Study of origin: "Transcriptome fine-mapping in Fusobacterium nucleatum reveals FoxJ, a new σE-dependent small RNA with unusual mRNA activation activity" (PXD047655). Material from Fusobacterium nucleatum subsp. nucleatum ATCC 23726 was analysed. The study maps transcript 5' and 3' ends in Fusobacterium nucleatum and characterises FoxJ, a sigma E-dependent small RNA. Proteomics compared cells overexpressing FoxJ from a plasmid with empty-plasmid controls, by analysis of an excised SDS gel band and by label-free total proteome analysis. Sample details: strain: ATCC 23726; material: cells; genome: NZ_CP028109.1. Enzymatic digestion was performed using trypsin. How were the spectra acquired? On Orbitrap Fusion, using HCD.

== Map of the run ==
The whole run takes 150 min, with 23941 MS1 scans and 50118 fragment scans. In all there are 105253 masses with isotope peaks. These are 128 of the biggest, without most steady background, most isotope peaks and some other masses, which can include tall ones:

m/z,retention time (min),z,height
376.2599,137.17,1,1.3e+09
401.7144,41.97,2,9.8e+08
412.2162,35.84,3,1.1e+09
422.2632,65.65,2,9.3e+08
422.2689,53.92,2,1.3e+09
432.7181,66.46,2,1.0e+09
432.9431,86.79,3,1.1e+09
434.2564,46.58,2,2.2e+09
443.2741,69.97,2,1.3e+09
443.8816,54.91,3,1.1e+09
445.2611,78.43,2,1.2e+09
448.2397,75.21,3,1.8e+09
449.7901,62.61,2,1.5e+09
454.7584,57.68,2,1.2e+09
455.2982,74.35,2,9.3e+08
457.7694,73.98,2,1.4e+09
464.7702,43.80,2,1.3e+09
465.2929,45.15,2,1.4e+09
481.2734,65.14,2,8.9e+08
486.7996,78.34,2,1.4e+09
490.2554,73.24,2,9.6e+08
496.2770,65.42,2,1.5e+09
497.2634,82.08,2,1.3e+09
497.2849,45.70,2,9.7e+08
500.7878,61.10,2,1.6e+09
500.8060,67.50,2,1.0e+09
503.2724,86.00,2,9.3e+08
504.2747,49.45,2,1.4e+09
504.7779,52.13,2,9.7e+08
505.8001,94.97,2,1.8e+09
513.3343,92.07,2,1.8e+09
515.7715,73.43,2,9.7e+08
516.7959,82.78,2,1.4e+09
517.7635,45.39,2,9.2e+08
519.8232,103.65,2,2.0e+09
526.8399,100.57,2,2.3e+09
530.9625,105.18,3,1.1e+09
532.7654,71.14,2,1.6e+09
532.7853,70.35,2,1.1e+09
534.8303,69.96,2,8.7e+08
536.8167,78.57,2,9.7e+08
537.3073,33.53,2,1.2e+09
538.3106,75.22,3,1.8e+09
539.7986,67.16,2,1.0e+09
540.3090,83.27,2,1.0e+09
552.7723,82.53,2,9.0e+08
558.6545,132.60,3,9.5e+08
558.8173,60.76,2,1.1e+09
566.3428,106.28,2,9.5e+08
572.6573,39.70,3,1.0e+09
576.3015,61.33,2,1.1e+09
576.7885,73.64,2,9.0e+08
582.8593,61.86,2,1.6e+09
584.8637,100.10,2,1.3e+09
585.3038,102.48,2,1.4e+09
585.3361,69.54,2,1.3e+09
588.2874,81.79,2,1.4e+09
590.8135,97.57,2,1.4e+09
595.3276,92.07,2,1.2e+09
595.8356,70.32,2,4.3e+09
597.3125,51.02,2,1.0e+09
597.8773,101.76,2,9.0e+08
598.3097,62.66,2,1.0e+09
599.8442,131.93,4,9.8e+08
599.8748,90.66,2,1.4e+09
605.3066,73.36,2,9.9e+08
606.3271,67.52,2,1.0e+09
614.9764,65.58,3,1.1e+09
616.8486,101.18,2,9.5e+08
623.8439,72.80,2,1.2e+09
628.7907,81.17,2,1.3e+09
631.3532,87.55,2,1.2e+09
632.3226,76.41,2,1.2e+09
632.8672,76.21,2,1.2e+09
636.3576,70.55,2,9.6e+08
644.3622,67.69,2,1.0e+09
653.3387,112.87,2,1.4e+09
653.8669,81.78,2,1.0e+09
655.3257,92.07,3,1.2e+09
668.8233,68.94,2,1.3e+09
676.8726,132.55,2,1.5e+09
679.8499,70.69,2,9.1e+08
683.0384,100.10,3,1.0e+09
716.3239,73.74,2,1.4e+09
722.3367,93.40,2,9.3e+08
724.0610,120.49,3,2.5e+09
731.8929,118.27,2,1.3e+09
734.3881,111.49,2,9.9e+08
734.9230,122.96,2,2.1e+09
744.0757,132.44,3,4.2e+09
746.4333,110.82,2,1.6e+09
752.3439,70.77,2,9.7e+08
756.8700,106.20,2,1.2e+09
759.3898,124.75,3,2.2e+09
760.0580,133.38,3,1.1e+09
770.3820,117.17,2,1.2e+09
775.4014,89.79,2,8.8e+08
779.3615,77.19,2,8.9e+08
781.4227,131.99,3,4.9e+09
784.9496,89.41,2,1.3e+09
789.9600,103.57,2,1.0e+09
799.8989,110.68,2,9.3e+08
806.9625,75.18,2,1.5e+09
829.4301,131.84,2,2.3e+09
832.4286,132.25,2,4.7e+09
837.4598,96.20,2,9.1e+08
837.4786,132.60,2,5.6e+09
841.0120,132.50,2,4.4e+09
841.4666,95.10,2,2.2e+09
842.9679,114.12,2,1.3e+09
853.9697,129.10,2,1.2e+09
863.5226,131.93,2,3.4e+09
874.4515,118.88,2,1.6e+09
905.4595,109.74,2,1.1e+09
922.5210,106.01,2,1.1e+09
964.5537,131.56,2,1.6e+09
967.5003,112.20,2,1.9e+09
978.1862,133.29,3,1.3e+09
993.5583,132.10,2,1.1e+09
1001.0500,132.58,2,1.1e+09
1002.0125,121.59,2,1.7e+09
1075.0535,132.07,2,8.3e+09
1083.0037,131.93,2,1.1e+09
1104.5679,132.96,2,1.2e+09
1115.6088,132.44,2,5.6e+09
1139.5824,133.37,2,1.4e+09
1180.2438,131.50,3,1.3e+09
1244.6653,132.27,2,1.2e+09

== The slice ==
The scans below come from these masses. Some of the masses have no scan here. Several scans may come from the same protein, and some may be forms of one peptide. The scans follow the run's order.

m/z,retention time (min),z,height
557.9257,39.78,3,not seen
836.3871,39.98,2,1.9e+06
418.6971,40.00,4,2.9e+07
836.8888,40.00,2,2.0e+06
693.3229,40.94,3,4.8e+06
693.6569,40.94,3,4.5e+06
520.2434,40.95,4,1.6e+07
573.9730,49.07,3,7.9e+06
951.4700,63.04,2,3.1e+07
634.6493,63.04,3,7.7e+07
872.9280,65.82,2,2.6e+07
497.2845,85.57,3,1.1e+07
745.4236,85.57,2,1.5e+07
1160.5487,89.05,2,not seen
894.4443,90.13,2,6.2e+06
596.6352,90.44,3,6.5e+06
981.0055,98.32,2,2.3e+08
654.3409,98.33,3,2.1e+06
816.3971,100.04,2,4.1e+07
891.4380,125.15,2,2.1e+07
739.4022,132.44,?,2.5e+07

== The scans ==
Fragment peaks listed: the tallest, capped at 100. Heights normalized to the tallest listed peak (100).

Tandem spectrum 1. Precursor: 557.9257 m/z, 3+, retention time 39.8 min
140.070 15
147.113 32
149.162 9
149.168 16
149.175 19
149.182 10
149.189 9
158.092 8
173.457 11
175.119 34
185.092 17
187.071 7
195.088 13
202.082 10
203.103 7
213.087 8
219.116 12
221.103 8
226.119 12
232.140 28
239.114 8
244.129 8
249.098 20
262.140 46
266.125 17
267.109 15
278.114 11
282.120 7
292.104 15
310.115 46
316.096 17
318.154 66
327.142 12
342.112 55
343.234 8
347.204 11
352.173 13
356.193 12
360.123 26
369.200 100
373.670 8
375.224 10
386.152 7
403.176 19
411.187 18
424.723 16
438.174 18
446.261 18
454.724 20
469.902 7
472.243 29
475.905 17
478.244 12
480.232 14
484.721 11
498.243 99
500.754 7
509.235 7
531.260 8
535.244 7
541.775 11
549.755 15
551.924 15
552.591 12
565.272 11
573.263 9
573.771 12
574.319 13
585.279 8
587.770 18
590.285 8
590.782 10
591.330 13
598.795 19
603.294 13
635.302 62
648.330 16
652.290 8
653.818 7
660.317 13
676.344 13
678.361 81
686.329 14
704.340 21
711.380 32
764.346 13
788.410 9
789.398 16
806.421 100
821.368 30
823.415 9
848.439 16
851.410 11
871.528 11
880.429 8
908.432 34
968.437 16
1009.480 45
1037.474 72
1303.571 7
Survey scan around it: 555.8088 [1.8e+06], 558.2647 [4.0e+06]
Best candidate: MDRVTTFGEHEHGR [confident]
Peak identities: y1 +R (175.12) | y2 +G (232.14) | y3 +H (369.20) | y4 +E (498.24) | y5 +H (635.30) | y5^2+ (318.15) | y6 +E (764.35) | y7 +G (821.37) | y7^2+ (411.19) | y8 +F (968.44) | y8^2+ (484.72) | y9^2+ +T (535.24) | y12^3+ +RVT (475.91) | b3 +MDR (403.18) | b5 +VT (603.29) | b6 +T (704.34) | b7 +F (851.41) | b8 +G (908.43) | b9 +E (1037.47) | b10^2+ +H (587.77) | b11 +E (1303.57) | b11^2+ (652.29) | y1-17 (158.09) | y3-17 (352.17) | y4-18 (480.23) | y6-18^2+ (373.67) | b3-17 (386.15) | b5-18 (585.28) | b6-18 (686.33) | a6 (676.34) | a7 (823.42) | a9 (1009.48) | prec-18^3+ (551.92)
Probably co-isolated: DGHQSLMATR (2+, m/z 558.27): b3 (310.12) | y3 (347.20) | b4 (438.17) | y4 (478.24) | y5 (591.33) | y6 (678.36) | y7 (806.42)

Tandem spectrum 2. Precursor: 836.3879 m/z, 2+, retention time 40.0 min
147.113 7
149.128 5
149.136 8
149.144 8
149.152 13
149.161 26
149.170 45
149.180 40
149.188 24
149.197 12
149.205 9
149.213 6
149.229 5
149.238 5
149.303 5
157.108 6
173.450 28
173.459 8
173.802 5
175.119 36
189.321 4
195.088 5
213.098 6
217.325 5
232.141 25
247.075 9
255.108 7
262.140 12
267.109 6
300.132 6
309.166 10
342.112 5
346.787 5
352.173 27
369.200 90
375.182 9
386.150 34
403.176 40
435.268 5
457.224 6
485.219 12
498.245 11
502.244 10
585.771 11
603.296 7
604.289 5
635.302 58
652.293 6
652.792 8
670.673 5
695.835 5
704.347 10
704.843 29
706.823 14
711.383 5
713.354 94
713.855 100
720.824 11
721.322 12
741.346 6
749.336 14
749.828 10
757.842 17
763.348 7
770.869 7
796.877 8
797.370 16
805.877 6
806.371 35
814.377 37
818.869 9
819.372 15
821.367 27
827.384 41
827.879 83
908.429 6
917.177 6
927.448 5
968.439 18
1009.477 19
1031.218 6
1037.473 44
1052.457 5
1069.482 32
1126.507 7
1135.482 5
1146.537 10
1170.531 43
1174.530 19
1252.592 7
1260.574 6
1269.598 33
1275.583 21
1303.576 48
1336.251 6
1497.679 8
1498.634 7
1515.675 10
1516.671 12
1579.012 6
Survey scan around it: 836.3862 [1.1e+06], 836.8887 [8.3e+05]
The same neutral mass as scan 1, at another charge and at about the same time. The peaks in common include that scan's b11^2+, y1, y2, y3, y4, y5, y7 and y8.
Best candidate: MDRVTTFGEHEHGR [confident]
Peak identities: y1 +R (175.12) | y2 +G (232.14) | y3 +H (369.20) | y4 +E (498.25) | y5 +H (635.30) | y7 +GE (821.37) | y8 +F (968.44) | y9 +T (1069.48) | y10 +T (1170.53) | y10^2+ (585.77) | y11 +V (1269.60) | y12^2+ +R (713.35) | y13^2+ +D (770.87) | b2 +MD (247.08) | b3 +R (403.18) | b4 +V (502.24) | b5 +T (603.30) | b6 +T (704.35) | b8 +FG (908.43) | b9 +E (1037.47) | b10 +H (1174.53) | b11 +E (1303.58) | b11^2+ (652.29) | b12^2+ +H (720.82) | b13^2+ +G (749.34) | y1-18 (157.11) | y3-17 (352.17) | y9-17 (1052.46) | y12-17^2+ (704.84) | b3-17 (386.15) | b4-17 (485.22) | a3 (375.18) | a9 (1009.48) | a10 (1146.54) | a11 (1275.58) | prec-18^2+ (827.38) | prec-17^2+ (827.88) | internal HG (195.09) | internal EH (267.11) | b11^2+ isotope (652.79) | y12^2+ isotope (713.86) | b12^2+ isotope (721.32)

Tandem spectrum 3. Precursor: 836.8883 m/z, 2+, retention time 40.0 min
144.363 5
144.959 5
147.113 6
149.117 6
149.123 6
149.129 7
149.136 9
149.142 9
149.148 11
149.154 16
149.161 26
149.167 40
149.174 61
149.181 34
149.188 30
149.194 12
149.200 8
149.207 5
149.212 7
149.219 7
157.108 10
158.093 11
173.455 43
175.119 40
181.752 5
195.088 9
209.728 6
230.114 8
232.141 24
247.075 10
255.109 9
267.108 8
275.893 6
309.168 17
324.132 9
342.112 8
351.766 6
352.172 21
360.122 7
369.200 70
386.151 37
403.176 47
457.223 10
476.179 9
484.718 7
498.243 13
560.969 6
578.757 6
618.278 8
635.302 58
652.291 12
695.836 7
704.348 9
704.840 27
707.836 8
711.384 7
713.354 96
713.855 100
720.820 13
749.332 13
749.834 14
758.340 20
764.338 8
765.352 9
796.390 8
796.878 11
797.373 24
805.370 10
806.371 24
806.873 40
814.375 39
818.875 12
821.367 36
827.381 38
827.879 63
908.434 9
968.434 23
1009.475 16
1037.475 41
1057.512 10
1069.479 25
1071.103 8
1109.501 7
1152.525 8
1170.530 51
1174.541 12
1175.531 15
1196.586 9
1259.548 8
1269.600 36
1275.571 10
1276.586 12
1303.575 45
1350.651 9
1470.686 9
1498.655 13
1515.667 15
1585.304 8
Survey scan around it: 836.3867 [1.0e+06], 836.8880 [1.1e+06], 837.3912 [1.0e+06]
Best candidate: MDRVTTFGEHEHGR as its M+1 isotope [confident]
Peak identities: y1 +R (175.12) | y2 +G (232.14) | y3 +H (369.20) | y4 +E (498.24) | y5 +H (635.30) | y6 +E (764.34) | y7 +G (821.37) | y8 +F (968.43) | y8^2+ (484.72) | y9 +T (1069.48) | y10 +T (1170.53) | y11 +V (1269.60) | y12^2+ +R (713.35) | b2 +MD (247.08) | b3 +R (403.18) | b8 (908.43) | b9 +E (1037.48) | b10 +H (1174.54) | b11 +E (1303.58) | b11^2+ (652.29) | b12^2+ +H (720.82) | b13^2+ +G (749.33) | y1-18 (157.11) | y1-17 (158.09) | y3-17 (352.17) | y5-17 (618.28) | y10-18 (1152.53) | y12-17^2+ (704.84) | b3-17 (386.15) | a9 (1009.48) | prec-18^2+ (827.38) | prec-17^2+ (827.88) | internal HG (195.09) | internal EH (267.11) | internal GEH (324.13) | y12^2+ isotope (713.86) | b13^2+ isotope (749.83)

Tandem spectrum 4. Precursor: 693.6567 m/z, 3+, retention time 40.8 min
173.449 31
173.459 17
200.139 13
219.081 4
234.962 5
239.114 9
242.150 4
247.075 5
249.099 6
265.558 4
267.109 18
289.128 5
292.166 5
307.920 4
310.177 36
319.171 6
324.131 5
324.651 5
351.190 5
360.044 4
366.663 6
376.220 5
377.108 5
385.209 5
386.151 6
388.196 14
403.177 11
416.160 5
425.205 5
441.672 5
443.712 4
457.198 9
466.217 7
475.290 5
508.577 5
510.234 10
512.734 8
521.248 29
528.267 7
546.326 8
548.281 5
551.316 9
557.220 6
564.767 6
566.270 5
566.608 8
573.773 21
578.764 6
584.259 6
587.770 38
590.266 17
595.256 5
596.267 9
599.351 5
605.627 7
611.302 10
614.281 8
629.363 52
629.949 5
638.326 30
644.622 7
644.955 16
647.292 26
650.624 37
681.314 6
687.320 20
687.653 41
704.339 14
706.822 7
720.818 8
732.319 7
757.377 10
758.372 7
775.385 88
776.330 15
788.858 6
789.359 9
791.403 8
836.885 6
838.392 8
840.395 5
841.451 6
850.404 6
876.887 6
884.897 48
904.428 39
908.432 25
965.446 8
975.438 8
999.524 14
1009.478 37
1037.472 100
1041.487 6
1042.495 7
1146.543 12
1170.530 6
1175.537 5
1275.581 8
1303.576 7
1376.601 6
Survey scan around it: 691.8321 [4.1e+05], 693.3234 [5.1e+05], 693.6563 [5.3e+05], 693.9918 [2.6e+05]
Best candidate: MDRVTTFGEHEHGRDYK as its M+1 isotope [confident]
Peak identities: y2 +YK (310.18) | y3 +D (425.21) | y5 +GR (638.33) | y6 +H (775.39) | y6^2+ (388.20) | y7 +E (904.43) | y8 +H (1041.49) | y8^2+ (521.25) | y9 +E (1170.53) | y10^2+ +G (614.28) | y13^2+ +TTF (788.86) | y14^2+ +V (838.39) | y15^3+ +R (611.30) | b2 +MD (247.08) | b3 +R (403.18) | b6 +VTT (704.34) | b8 +FG (908.43) | b9 +E (1037.47) | b10^2+ +H (587.77) | b11 +E (1303.58) | b12^2+ +H (720.82) | b15^2+ +GRD (884.90) | y2-18 (292.17) | y6-18 (757.38) | y7-18^2+ (443.71) | y8-17^2+ (512.73) | y16-17^2+ (965.45) | b3-17 (386.15) | b9-18^2+ (510.23) | b10-18^2+ (578.76) | a2 (219.08) | a9 (1009.48) | a11 (1275.58) | prec-18^3+ (687.32) | prec-17^3+ (687.65) | internal EH-28 (239.11) | internal EH-18 (249.10) | internal EH (267.11) | internal GEH (324.13) | internal HGR (351.19) | internal HGRD (466.22) | y13^2+ isotope (789.36) | y8 isotope (1042.50)

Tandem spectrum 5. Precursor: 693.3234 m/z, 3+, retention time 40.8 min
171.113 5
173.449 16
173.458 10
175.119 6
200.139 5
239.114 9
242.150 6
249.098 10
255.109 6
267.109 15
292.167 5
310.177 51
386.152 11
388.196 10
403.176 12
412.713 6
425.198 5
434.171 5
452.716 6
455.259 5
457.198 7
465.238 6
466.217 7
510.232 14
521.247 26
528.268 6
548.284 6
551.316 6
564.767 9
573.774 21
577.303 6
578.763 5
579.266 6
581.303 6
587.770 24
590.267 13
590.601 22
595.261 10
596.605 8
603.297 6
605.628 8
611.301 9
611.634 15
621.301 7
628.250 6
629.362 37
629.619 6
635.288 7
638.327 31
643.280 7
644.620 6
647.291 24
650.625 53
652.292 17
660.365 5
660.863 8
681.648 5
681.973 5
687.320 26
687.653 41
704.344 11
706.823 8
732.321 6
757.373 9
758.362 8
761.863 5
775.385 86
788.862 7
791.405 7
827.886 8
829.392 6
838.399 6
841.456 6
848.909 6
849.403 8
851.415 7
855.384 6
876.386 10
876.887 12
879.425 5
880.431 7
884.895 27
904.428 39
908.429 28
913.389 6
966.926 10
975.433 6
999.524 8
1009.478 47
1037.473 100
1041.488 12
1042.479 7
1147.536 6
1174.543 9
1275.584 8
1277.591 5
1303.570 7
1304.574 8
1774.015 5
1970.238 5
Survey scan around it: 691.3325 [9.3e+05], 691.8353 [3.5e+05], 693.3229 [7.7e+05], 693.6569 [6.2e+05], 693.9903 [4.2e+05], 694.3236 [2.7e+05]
Relative to scan 2, the neutral mass is about 406.19 Da heavier. Recurring here: scan 2's b3, b5, b6, b8, b9, b10, b11 and b11^2+. Moved by the same mass: scan 2's y1 to 581.30 (y4 here), y2 to 638.33 (y5 here), y3 to 775.39 (y6 here), y4 to 904.43 (y7 here), y5 to 1041.49 (y8 here).
Best candidate: MDRVTTFGEHEHGRDYK [confident]
Peak identities: y2 +YK (310.18) | y4 +RD (581.30) | y5 +G (638.33) | y6 +H (775.39) | y6^2+ (388.20) | y7 +E (904.43) | y7^2+ (452.72) | y8 +H (1041.49) | y8^2+ (521.25) | y13^2+ (788.86) | y14^2+ +V (838.40) | y15^3+ +R (611.30) | b3 +MDR (403.18) | b5 +VT (603.30) | b6 +T (704.34) | b7 +F (851.42) | b8 +G (908.43) | b9 +E (1037.47) | b10 +H (1174.54) | b10^2+ (587.77) | b11 +E (1303.57) | b11^2+ (652.29) | b15^2+ (884.90) | y2-18 (292.17) | y5-17 (621.30) | y6-18 (757.37) | y6-17 (758.36) | y14-18^2+ (829.39) | b3-17 (386.15) | b9-18^2+ (510.23) | b10-18^2+ (578.76) | b11-18^2+ (643.28) | b15-17^2+ (876.39) | a8 (880.43) | a9 (1009.48) | a11 (1275.58) | prec-18^3+ (687.32) | prec-17^3+ (687.65) | internal EH-28 (239.11) | internal EH-18 (249.10) | internal EH (267.11) | internal HGRD (466.22) | b10-18^2+ isotope (579.27) | y15^3+ isotope (611.63) | b15-17^2+ isotope (876.89) | b11 isotope (1304.57)

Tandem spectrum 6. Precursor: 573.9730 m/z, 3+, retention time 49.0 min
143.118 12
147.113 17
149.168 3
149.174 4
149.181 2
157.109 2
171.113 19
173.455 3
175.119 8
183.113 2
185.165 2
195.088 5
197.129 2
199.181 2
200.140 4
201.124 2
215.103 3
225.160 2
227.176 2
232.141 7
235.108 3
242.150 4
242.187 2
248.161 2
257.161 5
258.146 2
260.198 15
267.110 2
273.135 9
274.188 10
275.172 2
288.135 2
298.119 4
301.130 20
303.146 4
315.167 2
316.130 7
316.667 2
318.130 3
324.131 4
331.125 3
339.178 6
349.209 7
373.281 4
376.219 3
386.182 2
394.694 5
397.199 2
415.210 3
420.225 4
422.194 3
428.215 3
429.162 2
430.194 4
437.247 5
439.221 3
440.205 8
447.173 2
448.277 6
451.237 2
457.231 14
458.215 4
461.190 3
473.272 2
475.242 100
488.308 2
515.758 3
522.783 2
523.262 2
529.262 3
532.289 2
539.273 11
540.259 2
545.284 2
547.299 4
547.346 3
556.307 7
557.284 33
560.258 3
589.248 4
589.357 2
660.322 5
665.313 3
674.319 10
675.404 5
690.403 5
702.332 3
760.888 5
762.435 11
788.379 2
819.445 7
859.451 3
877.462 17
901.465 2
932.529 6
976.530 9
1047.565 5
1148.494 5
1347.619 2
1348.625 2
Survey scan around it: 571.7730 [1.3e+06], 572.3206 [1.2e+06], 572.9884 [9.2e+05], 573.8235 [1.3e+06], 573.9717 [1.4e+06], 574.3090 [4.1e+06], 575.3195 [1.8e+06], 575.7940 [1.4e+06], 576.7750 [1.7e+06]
Best candidate: AKGHEHQLETTDILK [confident]
Peak identities: y1 +K (147.11) | y2 +L (260.20) | y3 +I (373.28) | y4 +D (488.31) | y5 +T (589.36) | y6 +T (690.40) | y7 +E (819.45) | y8 +L (932.53) | y13^2+ (760.89) | b2 +AK (200.14) | b3 +G (257.16) | b5 +HE (523.26) | b6 +H (660.32) | b7 +Q (788.38) | b7^2+ (394.69) | b8 +L (901.47) | b8^2+ (451.24) | b9^2+ +E (515.76) | b12 +TTD (1347.62) | b12^2+ (674.32) | y2-18 (242.19) | b2-17 (183.11) | b7-17^2+ (386.18) | b12-18^2+ (665.31) | internal TTD (318.13) | internal GHE (324.13) | internal ETTD (447.17) | internal GHEH (461.19) | b12 isotope (1348.63)

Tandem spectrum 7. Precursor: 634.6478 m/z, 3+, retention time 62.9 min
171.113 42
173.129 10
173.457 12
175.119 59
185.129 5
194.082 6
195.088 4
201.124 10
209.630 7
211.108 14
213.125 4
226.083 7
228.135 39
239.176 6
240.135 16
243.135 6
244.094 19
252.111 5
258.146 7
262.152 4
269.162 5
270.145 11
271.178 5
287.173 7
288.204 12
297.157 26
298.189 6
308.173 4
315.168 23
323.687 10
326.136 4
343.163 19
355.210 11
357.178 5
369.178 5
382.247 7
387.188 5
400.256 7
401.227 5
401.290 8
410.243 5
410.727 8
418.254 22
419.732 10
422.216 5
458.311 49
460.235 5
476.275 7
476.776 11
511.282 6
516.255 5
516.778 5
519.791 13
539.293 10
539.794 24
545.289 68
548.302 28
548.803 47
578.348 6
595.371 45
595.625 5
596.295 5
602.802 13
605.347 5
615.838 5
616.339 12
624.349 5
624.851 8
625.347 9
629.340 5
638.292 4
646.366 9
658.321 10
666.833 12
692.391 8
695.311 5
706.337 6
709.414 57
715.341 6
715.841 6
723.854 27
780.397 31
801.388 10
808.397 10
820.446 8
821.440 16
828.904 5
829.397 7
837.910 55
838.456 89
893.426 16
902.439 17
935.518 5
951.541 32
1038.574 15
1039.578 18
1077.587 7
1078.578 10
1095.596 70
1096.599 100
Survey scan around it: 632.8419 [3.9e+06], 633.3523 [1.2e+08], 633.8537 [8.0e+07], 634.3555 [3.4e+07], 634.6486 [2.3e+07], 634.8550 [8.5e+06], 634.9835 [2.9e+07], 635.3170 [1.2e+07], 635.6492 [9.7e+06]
Best candidate: VQDLNQN[+0.9840]GLTGDIDSRR [confident]
Peak identities: y1 +R (175.12) | y3 +SR (418.25) | y3^2+ (209.63) | y5 +ID (646.37) | y5^2+ (323.69) | y8^2+ +TGD (460.24) | y9^2+ +L (516.78) | y10^2+ +G (545.29) | y11^2+ +N[+0.9840] (602.80) | y12^2+ +Q (666.83) | y13^2+ +N (723.85) | y14^2+ +L (780.40) | y15^2+ +D (837.91) | b2 +VQ (228.14) | b3 +D (343.16) | y3-17 (401.23) | y4-17 (516.26) | y5-17 (629.34) | y7-17 (801.39) | y8-17 (902.44) | y12-17^2+ (658.32) | y13-17^2+ (715.34) | y15-18^2+ (828.90) | y15-17^2+ (829.40) | y16-17^2+ (893.43) | b2-17 (211.11) | b3-17 (326.14) | a3 (315.17) | internal QDL (357.18) | internal N[+0.9840]GLT (387.19) | y13-17^2+ isotope (715.84)

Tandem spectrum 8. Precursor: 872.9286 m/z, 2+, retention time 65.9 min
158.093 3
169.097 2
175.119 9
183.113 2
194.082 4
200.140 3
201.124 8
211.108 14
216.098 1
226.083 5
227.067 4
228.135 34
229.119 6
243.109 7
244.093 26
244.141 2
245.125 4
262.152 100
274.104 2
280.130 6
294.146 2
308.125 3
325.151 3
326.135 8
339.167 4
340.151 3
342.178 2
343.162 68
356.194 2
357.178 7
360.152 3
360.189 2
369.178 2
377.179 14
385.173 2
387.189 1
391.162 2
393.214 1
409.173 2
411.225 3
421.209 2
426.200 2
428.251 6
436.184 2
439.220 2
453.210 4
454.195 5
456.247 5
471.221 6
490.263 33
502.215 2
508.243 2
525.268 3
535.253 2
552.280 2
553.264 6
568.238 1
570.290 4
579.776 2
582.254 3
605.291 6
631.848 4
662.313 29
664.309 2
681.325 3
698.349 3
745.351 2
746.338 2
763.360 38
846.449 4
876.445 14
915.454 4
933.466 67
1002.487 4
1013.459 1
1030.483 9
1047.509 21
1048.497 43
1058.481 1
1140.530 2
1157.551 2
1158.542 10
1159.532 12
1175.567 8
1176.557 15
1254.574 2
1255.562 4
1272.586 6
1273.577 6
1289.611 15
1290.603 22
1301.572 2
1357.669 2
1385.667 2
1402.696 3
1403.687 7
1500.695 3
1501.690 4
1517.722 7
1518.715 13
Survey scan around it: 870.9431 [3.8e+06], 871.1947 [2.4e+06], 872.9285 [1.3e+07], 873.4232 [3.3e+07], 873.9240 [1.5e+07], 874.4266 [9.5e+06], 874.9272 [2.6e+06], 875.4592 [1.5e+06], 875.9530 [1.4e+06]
Against scan 7, the neutral mass is about 157.08 Da lighter. Recurring here: scan 7's b2, b3 and y1.
Best candidate: VQDLNQNGLTGDIDSR [confident]
Peak identities: y1 +R (175.12) | y2 +S (262.15) | y3 +D (377.18) | y4 +I (490.26) | y5 +D (605.29) | y6 +G (662.31) | y7 +T (763.36) | y8 +L (876.45) | y9 +G (933.47) | y10 +N (1047.51) | y11 +Q (1175.57) | y12 +N (1289.61) | y13 +L (1402.70) | y14 +D (1517.72) | b2 +VQ (228.14) | b3 +D (343.16) | b4 +L (456.25) | b5 +N (570.29) | b6 +Q (698.35) | y1-17 (158.09) | y2-18 (244.14) | y2-17 (245.13) | y3-17 (360.15) | y7-18 (745.35) | y7-17 (746.34) | y9-18 (915.45) | y10-17 (1030.48) | y11-18 (1157.55) | y11-17 (1158.54) | y11-17^2+ (579.78) | y12-17 (1272.59) | y13-17 (1385.67) | y14-17 (1500.70) | b2-17 (211.11) | b3-18 (325.15) | b3-17 (326.14) | b4-17 (439.22) | b5-18 (552.28) | b5-17 (553.26) | b6-17 (681.33) | a2 (200.14) | a4 (428.25) | internal DL-28 (201.12) | internal QD-28 (216.10) | internal DL (229.12) | internal NQ (243.11) | internal QD (244.09) | internal TGD (274.10) | internal LNQ (356.19) | internal QDL (357.18) | internal LTGD (387.19) | internal QDLN (471.22) | y12 isotope (1290.60) | y14-17 isotope (1501.69)

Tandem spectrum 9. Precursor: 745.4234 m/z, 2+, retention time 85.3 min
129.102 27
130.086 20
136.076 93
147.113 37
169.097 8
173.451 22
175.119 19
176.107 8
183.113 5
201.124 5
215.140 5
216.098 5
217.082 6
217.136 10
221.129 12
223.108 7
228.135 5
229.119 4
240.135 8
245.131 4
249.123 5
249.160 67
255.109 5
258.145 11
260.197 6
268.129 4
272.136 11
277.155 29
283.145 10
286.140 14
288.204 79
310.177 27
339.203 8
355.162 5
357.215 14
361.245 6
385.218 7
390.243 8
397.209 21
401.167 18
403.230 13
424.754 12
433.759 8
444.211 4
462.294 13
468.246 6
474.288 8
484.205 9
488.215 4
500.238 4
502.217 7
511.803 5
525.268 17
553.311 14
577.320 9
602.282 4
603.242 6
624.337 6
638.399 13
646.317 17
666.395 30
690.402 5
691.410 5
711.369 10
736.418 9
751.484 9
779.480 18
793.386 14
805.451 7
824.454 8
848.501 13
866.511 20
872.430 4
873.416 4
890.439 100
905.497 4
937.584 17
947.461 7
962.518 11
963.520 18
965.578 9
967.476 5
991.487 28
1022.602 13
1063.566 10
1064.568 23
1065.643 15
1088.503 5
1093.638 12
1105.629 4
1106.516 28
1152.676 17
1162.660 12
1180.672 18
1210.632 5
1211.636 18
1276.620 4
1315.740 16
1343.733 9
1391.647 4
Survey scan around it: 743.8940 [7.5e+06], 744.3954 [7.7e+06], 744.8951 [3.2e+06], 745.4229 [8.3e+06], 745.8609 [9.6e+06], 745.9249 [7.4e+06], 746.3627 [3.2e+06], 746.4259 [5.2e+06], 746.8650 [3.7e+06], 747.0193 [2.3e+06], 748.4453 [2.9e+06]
Best candidate: RDLPAILSVGASYK [confident]
Peak identities: y1 +K (147.11) | y2 +Y (310.18) | y3 +S (397.21) | y4 +A (468.25) | y5 +G (525.27) | y6 +V (624.34) | y7 +S (711.37) | y8 +L (824.45) | y11 +PAI (1105.63) | b2 +RD (272.14) | b3 +L (385.22) | b5 +PA (553.31) | b6 +I (666.40) | b7 +L (779.48) | b7^2+ (390.24) | b8 +S (866.51) | b8^2+ (433.76) | b9 +V (965.58) | b10 +G (1022.60) | b10^2+ (511.80) | b11 +A (1093.64) | b12 +S (1180.67) | b13 +Y (1343.73) | y1-18 (129.10) | y1-17 (130.09) | y13-18 (1315.74) | b2-17 (255.11) | b8-18 (848.50) | b8-18^2+ (424.75) | b9-18^2+ (474.29) | b12-18 (1162.66) | a6 (638.40) | a7 (751.48) | a9 (937.58) | a11 (1065.64) | a12 (1152.68) | prec-18^2+ (736.42) | internal GAS (216.10) | internal VGA (228.14) | internal LSVG (357.22) | Imm-Y (136.08)
Probably co-isolated: IYFTGTNLDTTIK (2+, m/z 743.89): y2 (260.20) | b2 (277.16) | y3 (361.25) | y4 (462.29) | y5 (577.32) | y6 (690.40) | y8 (905.50) | y9 (962.52) | y10 (1063.57) | y11 (1210.63)

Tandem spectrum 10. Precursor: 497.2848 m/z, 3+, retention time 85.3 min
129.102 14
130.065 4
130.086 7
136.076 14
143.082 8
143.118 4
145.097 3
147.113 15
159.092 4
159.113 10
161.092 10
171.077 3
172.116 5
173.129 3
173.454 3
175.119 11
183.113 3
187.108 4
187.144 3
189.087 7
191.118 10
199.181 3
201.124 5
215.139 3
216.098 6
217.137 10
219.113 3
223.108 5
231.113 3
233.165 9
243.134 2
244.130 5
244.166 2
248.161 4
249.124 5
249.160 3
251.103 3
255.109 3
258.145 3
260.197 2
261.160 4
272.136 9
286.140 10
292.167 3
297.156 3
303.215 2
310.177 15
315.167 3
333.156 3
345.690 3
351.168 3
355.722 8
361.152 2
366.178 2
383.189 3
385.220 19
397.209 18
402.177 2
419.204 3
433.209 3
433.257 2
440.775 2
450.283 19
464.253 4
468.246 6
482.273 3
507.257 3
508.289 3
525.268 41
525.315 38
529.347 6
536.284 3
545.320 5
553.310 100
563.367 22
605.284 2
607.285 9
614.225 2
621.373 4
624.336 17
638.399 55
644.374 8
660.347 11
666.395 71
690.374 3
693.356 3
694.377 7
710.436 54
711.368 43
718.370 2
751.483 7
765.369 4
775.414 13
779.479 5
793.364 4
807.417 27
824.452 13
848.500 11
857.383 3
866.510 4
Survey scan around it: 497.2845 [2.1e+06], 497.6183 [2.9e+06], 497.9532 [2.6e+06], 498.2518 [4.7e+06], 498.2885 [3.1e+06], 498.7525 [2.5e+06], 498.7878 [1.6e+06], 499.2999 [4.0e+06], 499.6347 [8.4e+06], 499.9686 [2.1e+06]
Same neutral mass as scan 9, at another charge and at about the same time. The peaks in common include scan 9's y1, y2, y3, y4, y5, y6, y7 and y8.
Best candidate: RDLPAILSVGASYK [confident]
Peak identities: y1 +K (147.11) | y2 +Y (310.18) | y3 +S (397.21) | y4 +A (468.25) | y5 +G (525.27) | y6 +V (624.34) | y7 +S (711.37) | y8 +L (824.45) | b2 +RD (272.14) | b3 +L (385.22) | b4 +P (482.27) | b5 +A (553.31) | b6 +I (666.40) | b7 +L (779.48) | b8 +S (866.51) | y1-18 (129.10) | y1-17 (130.09) | y2-18 (292.17) | y5-18 (507.26) | y7-18 (693.36) | b2-17 (255.11) | b5-17 (536.28) | b8-18 (848.50) | a5 (525.32) | a6 (638.40) | a7 (751.48) | internal SV-28 (159.11) | internal LS-28 (173.13) | internal LS-18 (183.11) | internal SV (187.11) | internal LS (201.12) | internal GAS (216.10) | internal SY-28 (223.11) | internal SVG (244.13) | internal SY (251.10) | internal SVGA (315.17) | Imm-Y (136.08)

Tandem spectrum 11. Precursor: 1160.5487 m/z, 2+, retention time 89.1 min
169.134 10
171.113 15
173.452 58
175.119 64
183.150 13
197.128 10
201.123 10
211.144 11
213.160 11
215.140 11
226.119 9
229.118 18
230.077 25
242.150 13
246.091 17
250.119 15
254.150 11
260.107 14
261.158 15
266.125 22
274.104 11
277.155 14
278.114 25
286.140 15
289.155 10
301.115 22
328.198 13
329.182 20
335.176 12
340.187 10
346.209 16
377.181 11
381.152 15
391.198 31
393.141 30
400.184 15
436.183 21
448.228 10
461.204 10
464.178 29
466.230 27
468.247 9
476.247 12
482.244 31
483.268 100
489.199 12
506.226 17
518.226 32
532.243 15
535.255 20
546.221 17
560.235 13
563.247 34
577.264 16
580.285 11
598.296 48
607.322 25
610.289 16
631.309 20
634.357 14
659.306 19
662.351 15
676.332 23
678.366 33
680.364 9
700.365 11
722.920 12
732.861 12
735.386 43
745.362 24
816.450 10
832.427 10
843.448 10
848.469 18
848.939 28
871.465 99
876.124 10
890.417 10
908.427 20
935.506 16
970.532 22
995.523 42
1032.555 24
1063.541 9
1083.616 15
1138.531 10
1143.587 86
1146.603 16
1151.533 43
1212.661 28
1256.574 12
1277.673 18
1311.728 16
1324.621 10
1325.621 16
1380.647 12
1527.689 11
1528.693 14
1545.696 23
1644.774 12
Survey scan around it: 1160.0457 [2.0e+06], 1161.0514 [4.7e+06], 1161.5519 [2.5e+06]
Best candidate: VADNYLVSTTANYYFN[+0.9840]HQAK [confident]
Peak identities: y3 +QAK (346.21) | y4 +H (483.27) | y5 +N[+0.9840] (598.30) | y6 +F (745.36) | y7 +Y (908.43) | y10 +ANY (1256.57) | y13 +STT (1545.70) | y14 +V (1644.77) | b2 +VA (171.11) | b3 +D (286.14) | b4 +N (400.18) | b5 +Y (563.25) | b6 +L (676.33) | y2-17 (201.12) | y3-18 (328.20) | y3-17 (329.18) | y13-18 (1527.69) | b5-17 (546.22) | b6-17 (659.31) | a5 (535.26) | prec-18^2+ (1151.53) | internal ADN (301.12) | internal N[+0.9840]HQ (381.15) | internal NYL (391.20) | internal DNY (393.14) | internal ADNY (464.18) | internal DNYL (506.23) | y13-18 isotope (1528.69)

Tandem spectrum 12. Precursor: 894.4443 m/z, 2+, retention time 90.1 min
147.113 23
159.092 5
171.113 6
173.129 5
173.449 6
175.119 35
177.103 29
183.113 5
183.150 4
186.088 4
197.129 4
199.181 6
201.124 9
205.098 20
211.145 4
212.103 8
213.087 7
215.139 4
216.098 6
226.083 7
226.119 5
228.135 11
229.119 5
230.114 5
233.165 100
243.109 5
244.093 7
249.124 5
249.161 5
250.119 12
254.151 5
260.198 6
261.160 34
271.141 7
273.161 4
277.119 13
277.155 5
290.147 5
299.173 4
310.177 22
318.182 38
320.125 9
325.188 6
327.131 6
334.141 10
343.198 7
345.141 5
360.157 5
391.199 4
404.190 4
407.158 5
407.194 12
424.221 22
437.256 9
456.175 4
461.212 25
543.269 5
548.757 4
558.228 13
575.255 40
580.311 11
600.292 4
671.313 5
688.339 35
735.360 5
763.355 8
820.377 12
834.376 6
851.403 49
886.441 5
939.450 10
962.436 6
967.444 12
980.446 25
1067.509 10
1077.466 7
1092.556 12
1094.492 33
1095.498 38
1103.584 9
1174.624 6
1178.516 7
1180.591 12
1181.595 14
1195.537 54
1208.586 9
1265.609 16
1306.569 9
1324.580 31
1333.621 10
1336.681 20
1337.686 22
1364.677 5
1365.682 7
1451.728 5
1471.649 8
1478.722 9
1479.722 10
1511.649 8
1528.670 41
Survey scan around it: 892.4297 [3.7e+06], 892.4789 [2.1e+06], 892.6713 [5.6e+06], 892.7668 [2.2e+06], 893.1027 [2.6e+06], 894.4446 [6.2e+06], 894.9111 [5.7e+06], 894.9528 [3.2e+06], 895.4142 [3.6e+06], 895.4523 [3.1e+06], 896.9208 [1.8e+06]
Best candidate: REAWGYGFQLGVNYK [confident]
Peak identities: y1 +K (147.11) | y2 +Y (310.18) | y3 +N (424.22) | y5 +GV (580.31) | b4 (543.27) | b5 +G (600.29) | b6 +Y (763.36) | b7 +G (820.38) | b8 +F (967.44) | b9 +Q (1095.50) | b10 +L (1208.59) | b11 +G (1265.61) | b12 +V (1364.68) | b13 +N (1478.72) | y3-17 (407.19) | a6 (735.36) | a8 (939.45) | a9 (1067.51) | a10 (1180.59) | a12 (1336.68) | Imm-W (159.09) | a10 isotope (1181.60) | a12 isotope (1337.69) | b12 isotope (1365.68) | b13 isotope (1479.72)
Probably co-isolated: FIGFETNEYLNGNDR (2+, m/z 894.91): y1 (175.12) | b2 (261.16) | y2 (290.15) | b3 (318.18) | y3 (404.19) | y4 (461.21) | y5 (575.26) | y6 (688.34) | y7 (851.40) | y8 (980.45) | y9 (1094.49) | y10 (1195.54) | y11 (1324.58) | y12 (1471.65) | y13 (1528.67)

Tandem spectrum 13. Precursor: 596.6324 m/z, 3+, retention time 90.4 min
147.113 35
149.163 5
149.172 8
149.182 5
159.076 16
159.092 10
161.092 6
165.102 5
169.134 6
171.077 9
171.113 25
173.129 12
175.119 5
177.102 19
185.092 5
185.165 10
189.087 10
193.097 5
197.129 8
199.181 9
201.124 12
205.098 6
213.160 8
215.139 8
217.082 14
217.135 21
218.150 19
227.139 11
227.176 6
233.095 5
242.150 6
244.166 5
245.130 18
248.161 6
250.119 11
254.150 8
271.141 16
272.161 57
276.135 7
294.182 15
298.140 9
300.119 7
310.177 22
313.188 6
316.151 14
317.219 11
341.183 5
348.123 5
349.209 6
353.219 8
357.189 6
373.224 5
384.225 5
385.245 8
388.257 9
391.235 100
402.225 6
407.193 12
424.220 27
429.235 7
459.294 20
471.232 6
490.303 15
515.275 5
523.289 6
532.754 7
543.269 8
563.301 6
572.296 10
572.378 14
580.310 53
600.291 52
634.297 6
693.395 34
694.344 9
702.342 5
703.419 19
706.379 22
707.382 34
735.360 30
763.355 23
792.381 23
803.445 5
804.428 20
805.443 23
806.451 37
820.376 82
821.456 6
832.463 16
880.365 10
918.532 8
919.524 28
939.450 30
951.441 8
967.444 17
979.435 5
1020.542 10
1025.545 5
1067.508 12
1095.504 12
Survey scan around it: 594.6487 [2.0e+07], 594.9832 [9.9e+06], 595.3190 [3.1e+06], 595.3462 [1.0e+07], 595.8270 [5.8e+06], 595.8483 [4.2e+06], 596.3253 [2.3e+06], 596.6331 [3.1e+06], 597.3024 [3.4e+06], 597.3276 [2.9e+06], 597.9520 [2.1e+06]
Same neutral mass as scan 12, in a different charge state and at about the same time. Shared peaks include scan 12's b6, b7, b8, b9, y1, y2, y3 and y5.
Best candidate: REAWGYGFQLGVNYK [confident]
Peak identities: y1 +K (147.11) | y2 +Y (310.18) | y3 +N (424.22) | y4 +V (523.29) | y5 +G (580.31) | y6 +L (693.40) | y7 +Q (821.46) | y9 +GF (1025.55) | b3 +REA (357.19) | b4 +W (543.27) | b5 +G (600.29) | b6 +Y (763.36) | b7 +G (820.38) | b8 +F (967.44) | b9 +Q (1095.50) | y3-17 (407.19) | y7-17 (804.43) | a4 (515.28) | a5 (572.30) | a6 (735.36) | a7 (792.38) | a8 (939.45) | a9 (1067.51) | internal GVN (271.14) | internal LGVN (384.23) | Imm-W (159.09)
Probably co-isolated: TGILVSEVPFK (2+, m/z 595.35): b2 (159.08) | b3 (272.16) | y2 (294.18) | b4 (385.25) | y3 (391.24) | y4 (490.30) | y6 (706.38) | y7 (805.44) | y8 (918.53)

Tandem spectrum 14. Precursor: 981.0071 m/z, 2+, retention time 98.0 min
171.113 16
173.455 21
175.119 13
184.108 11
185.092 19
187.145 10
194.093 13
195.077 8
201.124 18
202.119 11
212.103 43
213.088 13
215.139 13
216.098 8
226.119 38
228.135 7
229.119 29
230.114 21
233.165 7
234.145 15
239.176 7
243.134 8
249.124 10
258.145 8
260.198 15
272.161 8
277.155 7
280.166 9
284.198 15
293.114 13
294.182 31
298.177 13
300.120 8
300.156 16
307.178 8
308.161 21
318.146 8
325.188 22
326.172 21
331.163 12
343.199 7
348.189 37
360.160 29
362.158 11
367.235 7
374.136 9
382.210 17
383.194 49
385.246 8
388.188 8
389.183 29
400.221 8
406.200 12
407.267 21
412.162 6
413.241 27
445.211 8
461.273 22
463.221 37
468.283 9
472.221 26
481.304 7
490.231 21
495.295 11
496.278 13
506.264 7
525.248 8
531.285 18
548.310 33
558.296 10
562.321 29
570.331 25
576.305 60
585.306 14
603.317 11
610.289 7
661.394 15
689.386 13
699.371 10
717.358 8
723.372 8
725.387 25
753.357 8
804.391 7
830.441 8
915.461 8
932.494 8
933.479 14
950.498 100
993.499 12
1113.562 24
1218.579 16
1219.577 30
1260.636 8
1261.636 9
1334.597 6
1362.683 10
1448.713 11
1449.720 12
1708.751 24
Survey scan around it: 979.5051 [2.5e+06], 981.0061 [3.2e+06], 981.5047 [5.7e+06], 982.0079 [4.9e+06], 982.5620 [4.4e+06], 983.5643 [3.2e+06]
Best candidate: QTIGLSTFYPQYTINSK [confident]
Peak identities: y2 +SK (234.15) | y3 +N (348.19) | y4 +I (461.27) | y5 +T (562.32) | y6 +Y (725.39) | y8 +PQ (950.50) | y9 +Y (1113.56) | y10 +F (1260.64) | y12 +ST (1448.71) | b2 +QT (230.11) | b3 +I (343.20) | b4 +G (400.22) | y3-17 (331.16) | y8-18 (932.49) | y8-17 (933.48) | b2-18 (212.10) | b2-17 (213.09) | b3-18 (325.19) | b3-17 (326.17) | b4-18 (382.21) | b4-17 (383.19) | b5-18 (495.30) | b5-17 (496.28) | b8-18 (830.44) | b9-18 (993.50) | a2 (202.12) | internal GLS (258.15) | internal TIG (272.16) | internal IGL (284.20) | internal TIGL (385.25) | internal YPQ (389.18) | internal PQYT (490.23) | internal QYTI (506.26) | internal PQYTI (603.32) | internal PQYTIN (717.36) | y10 isotope (1261.64) | y12 isotope (1449.72)

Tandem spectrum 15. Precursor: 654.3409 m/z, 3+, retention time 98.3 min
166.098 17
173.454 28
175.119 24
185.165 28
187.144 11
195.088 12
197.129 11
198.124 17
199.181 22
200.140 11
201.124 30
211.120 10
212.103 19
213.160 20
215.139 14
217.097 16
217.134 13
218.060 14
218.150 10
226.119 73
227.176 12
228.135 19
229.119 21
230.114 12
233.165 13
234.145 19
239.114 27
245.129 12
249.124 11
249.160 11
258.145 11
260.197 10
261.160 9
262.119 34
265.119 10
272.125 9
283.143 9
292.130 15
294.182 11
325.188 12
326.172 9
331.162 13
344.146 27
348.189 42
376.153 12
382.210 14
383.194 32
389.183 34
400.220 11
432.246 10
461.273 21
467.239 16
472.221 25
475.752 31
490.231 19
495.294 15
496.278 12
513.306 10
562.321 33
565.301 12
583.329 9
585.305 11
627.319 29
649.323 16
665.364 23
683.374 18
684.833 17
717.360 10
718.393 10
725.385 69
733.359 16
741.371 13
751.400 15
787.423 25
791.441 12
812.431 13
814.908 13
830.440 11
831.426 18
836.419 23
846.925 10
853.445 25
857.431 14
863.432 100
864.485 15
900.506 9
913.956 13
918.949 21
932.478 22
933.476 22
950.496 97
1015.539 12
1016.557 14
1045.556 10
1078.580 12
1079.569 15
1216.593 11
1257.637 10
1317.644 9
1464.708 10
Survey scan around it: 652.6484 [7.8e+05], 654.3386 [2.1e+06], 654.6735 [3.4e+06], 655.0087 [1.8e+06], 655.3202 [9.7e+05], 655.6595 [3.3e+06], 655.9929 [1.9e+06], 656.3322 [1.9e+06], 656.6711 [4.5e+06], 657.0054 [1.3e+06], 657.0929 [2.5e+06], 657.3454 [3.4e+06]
The same neutral mass as scan 14, at another charge and at about the same time. Shared peaks include scan 14's b2, b4, y2, y3, y4, y5, y6 and y8.
Best candidate: QTIGLSTFYPQYTINSK [confident]
Peak identities: y2 +SK (234.15) | y3 +N (348.19) | y4 +I (461.27) | y5 +T (562.32) | y6 +Y (725.39) | y7 +Q (853.45) | y8 +P (950.50) | y8^2+ (475.75) | b2 +QT (230.11) | b4 +IG (400.22) | b5 +L (513.31) | y3-17 (331.16) | y7-17 (836.42) | y8-18 (932.48) | y8-17 (933.48) | y8-17^2+ (467.24) | b2-18 (212.10) | b3-18 (325.19) | b3-17 (326.17) | b4-18 (382.21) | b4-17 (383.19) | b5-18 (495.29) | b5-17 (496.28) | b7-18 (683.37) | b8-18 (830.44) | b8-17 (831.43) | internal GLS (258.15) | internal YPQ (389.18) | internal PQYT (490.23) | internal PQYTIN (717.36)
Probably co-isolated: VEDVLSVGDVFK (2+, m/z 653.85): b2 (229.12) | y2 (294.18) | b3 (344.15) | y5 (565.30) | y7 (751.40) | y8 (864.49) | y10 (1078.58)

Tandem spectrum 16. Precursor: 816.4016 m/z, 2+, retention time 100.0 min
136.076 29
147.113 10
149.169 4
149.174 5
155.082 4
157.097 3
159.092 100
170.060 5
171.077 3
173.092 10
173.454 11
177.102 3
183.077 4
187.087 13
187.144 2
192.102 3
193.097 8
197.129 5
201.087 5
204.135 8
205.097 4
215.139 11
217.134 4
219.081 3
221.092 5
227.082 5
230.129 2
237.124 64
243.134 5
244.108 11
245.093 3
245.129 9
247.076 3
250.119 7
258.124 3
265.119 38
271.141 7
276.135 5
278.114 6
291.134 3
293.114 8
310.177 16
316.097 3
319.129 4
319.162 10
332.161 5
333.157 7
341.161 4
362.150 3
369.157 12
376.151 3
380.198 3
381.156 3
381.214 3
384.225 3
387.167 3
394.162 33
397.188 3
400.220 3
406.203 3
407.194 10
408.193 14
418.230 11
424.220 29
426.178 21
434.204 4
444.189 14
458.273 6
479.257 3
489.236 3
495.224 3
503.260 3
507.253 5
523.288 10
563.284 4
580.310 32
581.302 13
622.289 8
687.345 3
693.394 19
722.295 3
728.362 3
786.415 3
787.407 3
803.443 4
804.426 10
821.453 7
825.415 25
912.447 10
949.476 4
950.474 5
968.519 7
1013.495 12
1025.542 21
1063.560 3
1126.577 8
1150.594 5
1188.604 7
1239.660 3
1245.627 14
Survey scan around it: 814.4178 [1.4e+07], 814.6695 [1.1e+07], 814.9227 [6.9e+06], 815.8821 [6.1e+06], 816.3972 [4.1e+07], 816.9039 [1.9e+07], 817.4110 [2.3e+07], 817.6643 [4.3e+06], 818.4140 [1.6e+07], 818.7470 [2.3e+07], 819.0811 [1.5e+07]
Against scan 12, this peptide measures about 156.09 Da lighter. The peaks in common include scan 12's y1, y2, y3 and y5.
Best candidate: EAWGYGFQLGVNYK [fairly confident]
Peak identities: y1 +K (147.11) | y2 +Y (310.18) | y3 +N (424.22) | y4 +V (523.29) | y5 +G (580.31) | y6 +L (693.39) | y7 +Q (821.45) | y8 +F (968.52) | y9 +G (1025.54) | y10 +Y (1188.60) | y11 +G (1245.63) | b2 +EA (201.09) | b3 +W (387.17) | b4 +G (444.19) | y3-17 (407.19) | y5-17 (563.28) | y7-17 (804.43) | b2-18 (183.08) | b3-18 (369.16) | b4-18 (426.18) | a2 (173.09) | internal GV (157.10) | internal GF-28 (177.10) | internal GY-28 (193.10) | internal GF (205.10) | internal GY (221.09) | internal AW-28 (230.13) | internal WG (244.11) | internal NY-28 (250.12) | internal AW (258.12) | internal GVN (271.14) | internal FQ (276.14) | internal NY (278.11) | internal GFQ (333.16) | internal LGVN (384.23) | internal GVNY (434.20) | Imm-Y (136.08) | Imm-W (159.09)

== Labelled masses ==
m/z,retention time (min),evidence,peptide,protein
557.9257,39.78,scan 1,MDRVTTFGEHEHGR,"Outer membrane protein transport protein, Ompp1/FadL/TodX family (D5RA45)"
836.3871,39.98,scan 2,MDRVTTFGEHEHGR,"Outer membrane protein transport protein, Ompp1/FadL/TodX family (D5RA45)"
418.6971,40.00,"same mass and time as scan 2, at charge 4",MDRVTTFGEHEHGR,"Outer membrane protein transport protein, Ompp1/FadL/TodX family (D5RA45)"
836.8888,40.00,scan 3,MDRVTTFGEHEHGR as its M+1 isotope,"Outer membrane protein transport protein, Ompp1/FadL/TodX family (D5RA45)"
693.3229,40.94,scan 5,MDRVTTFGEHEHGRDYK,"Outer membrane protein transport protein, Ompp1/FadL/TodX family (D5RA45)"
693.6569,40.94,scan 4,MDRVTTFGEHEHGRDYK as its M+1 isotope,"Outer membrane protein transport protein, Ompp1/FadL/TodX family (D5RA45)"
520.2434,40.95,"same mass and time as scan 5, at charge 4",MDRVTTFGEHEHGRDYK,"Outer membrane protein transport protein, Ompp1/FadL/TodX family (D5RA45)"
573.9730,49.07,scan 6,AKGHEHQLETTDILK,"Outer membrane protein transport protein, Ompp1/FadL/TodX family (D5RA45)"
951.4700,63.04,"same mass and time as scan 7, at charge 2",VQDLNQN[+0.9840]GLTGDIDSRR,"Outer membrane protein transport protein, Ompp1/FadL/TodX family (D5RA45)"
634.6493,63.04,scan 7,VQDLNQN[+0.9840]GLTGDIDSRR,"Outer membrane protein transport protein, Ompp1/FadL/TodX family (D5RA45)"
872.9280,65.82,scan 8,VQDLNQNGLTGDIDSR,"Outer membrane protein transport protein, Ompp1/FadL/TodX family (D5RA45)"
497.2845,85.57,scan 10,RDLPAILSVGASYK,"Outer membrane protein transport protein, Ompp1/FadL/TodX family (D5RA45)"
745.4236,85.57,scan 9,RDLPAILSVGASYK,"Outer membrane protein transport protein, Ompp1/FadL/TodX family (D5RA45)"
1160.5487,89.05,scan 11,VADNYLVSTTANYYFN[+0.9840]HQAK,"Outer membrane protein transport protein, Ompp1/FadL/TodX family (D5RA45)"
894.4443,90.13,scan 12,REAWGYGFQLGVNYK,"Outer membrane protein transport protein, Ompp1/FadL/TodX family (D5RA45)"
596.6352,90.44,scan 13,REAWGYGFQLGVNYK,"Outer membrane protein transport protein, Ompp1/FadL/TodX family (D5RA45)"
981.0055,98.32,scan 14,QTIGLSTFYPQYTINSK,"Outer membrane protein transport protein, Ompp1/FadL/TodX family (D5RA45)"
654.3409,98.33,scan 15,QTIGLSTFYPQYTINSK,"Outer membrane protein transport protein, Ompp1/FadL/TodX family (D5RA45)"
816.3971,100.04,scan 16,EAWGYGFQLGVNYK,"Outer membrane protein transport protein, Ompp1/FadL/TodX family (D5RA45)"
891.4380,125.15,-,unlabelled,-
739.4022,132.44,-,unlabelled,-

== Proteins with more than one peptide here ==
- Scans 1, 2, 3, 4, 5, 6, 7, 8, 9, 10, 11, 12, 13, 14, 15 and 16: 10 peptides of Outer membrane protein transport protein, Ompp1/FadL/TodX family (HMPREF0397_0080, D5RA45). These scans cover residues 244-274, 295-326 and 329-379 of its 483 residues.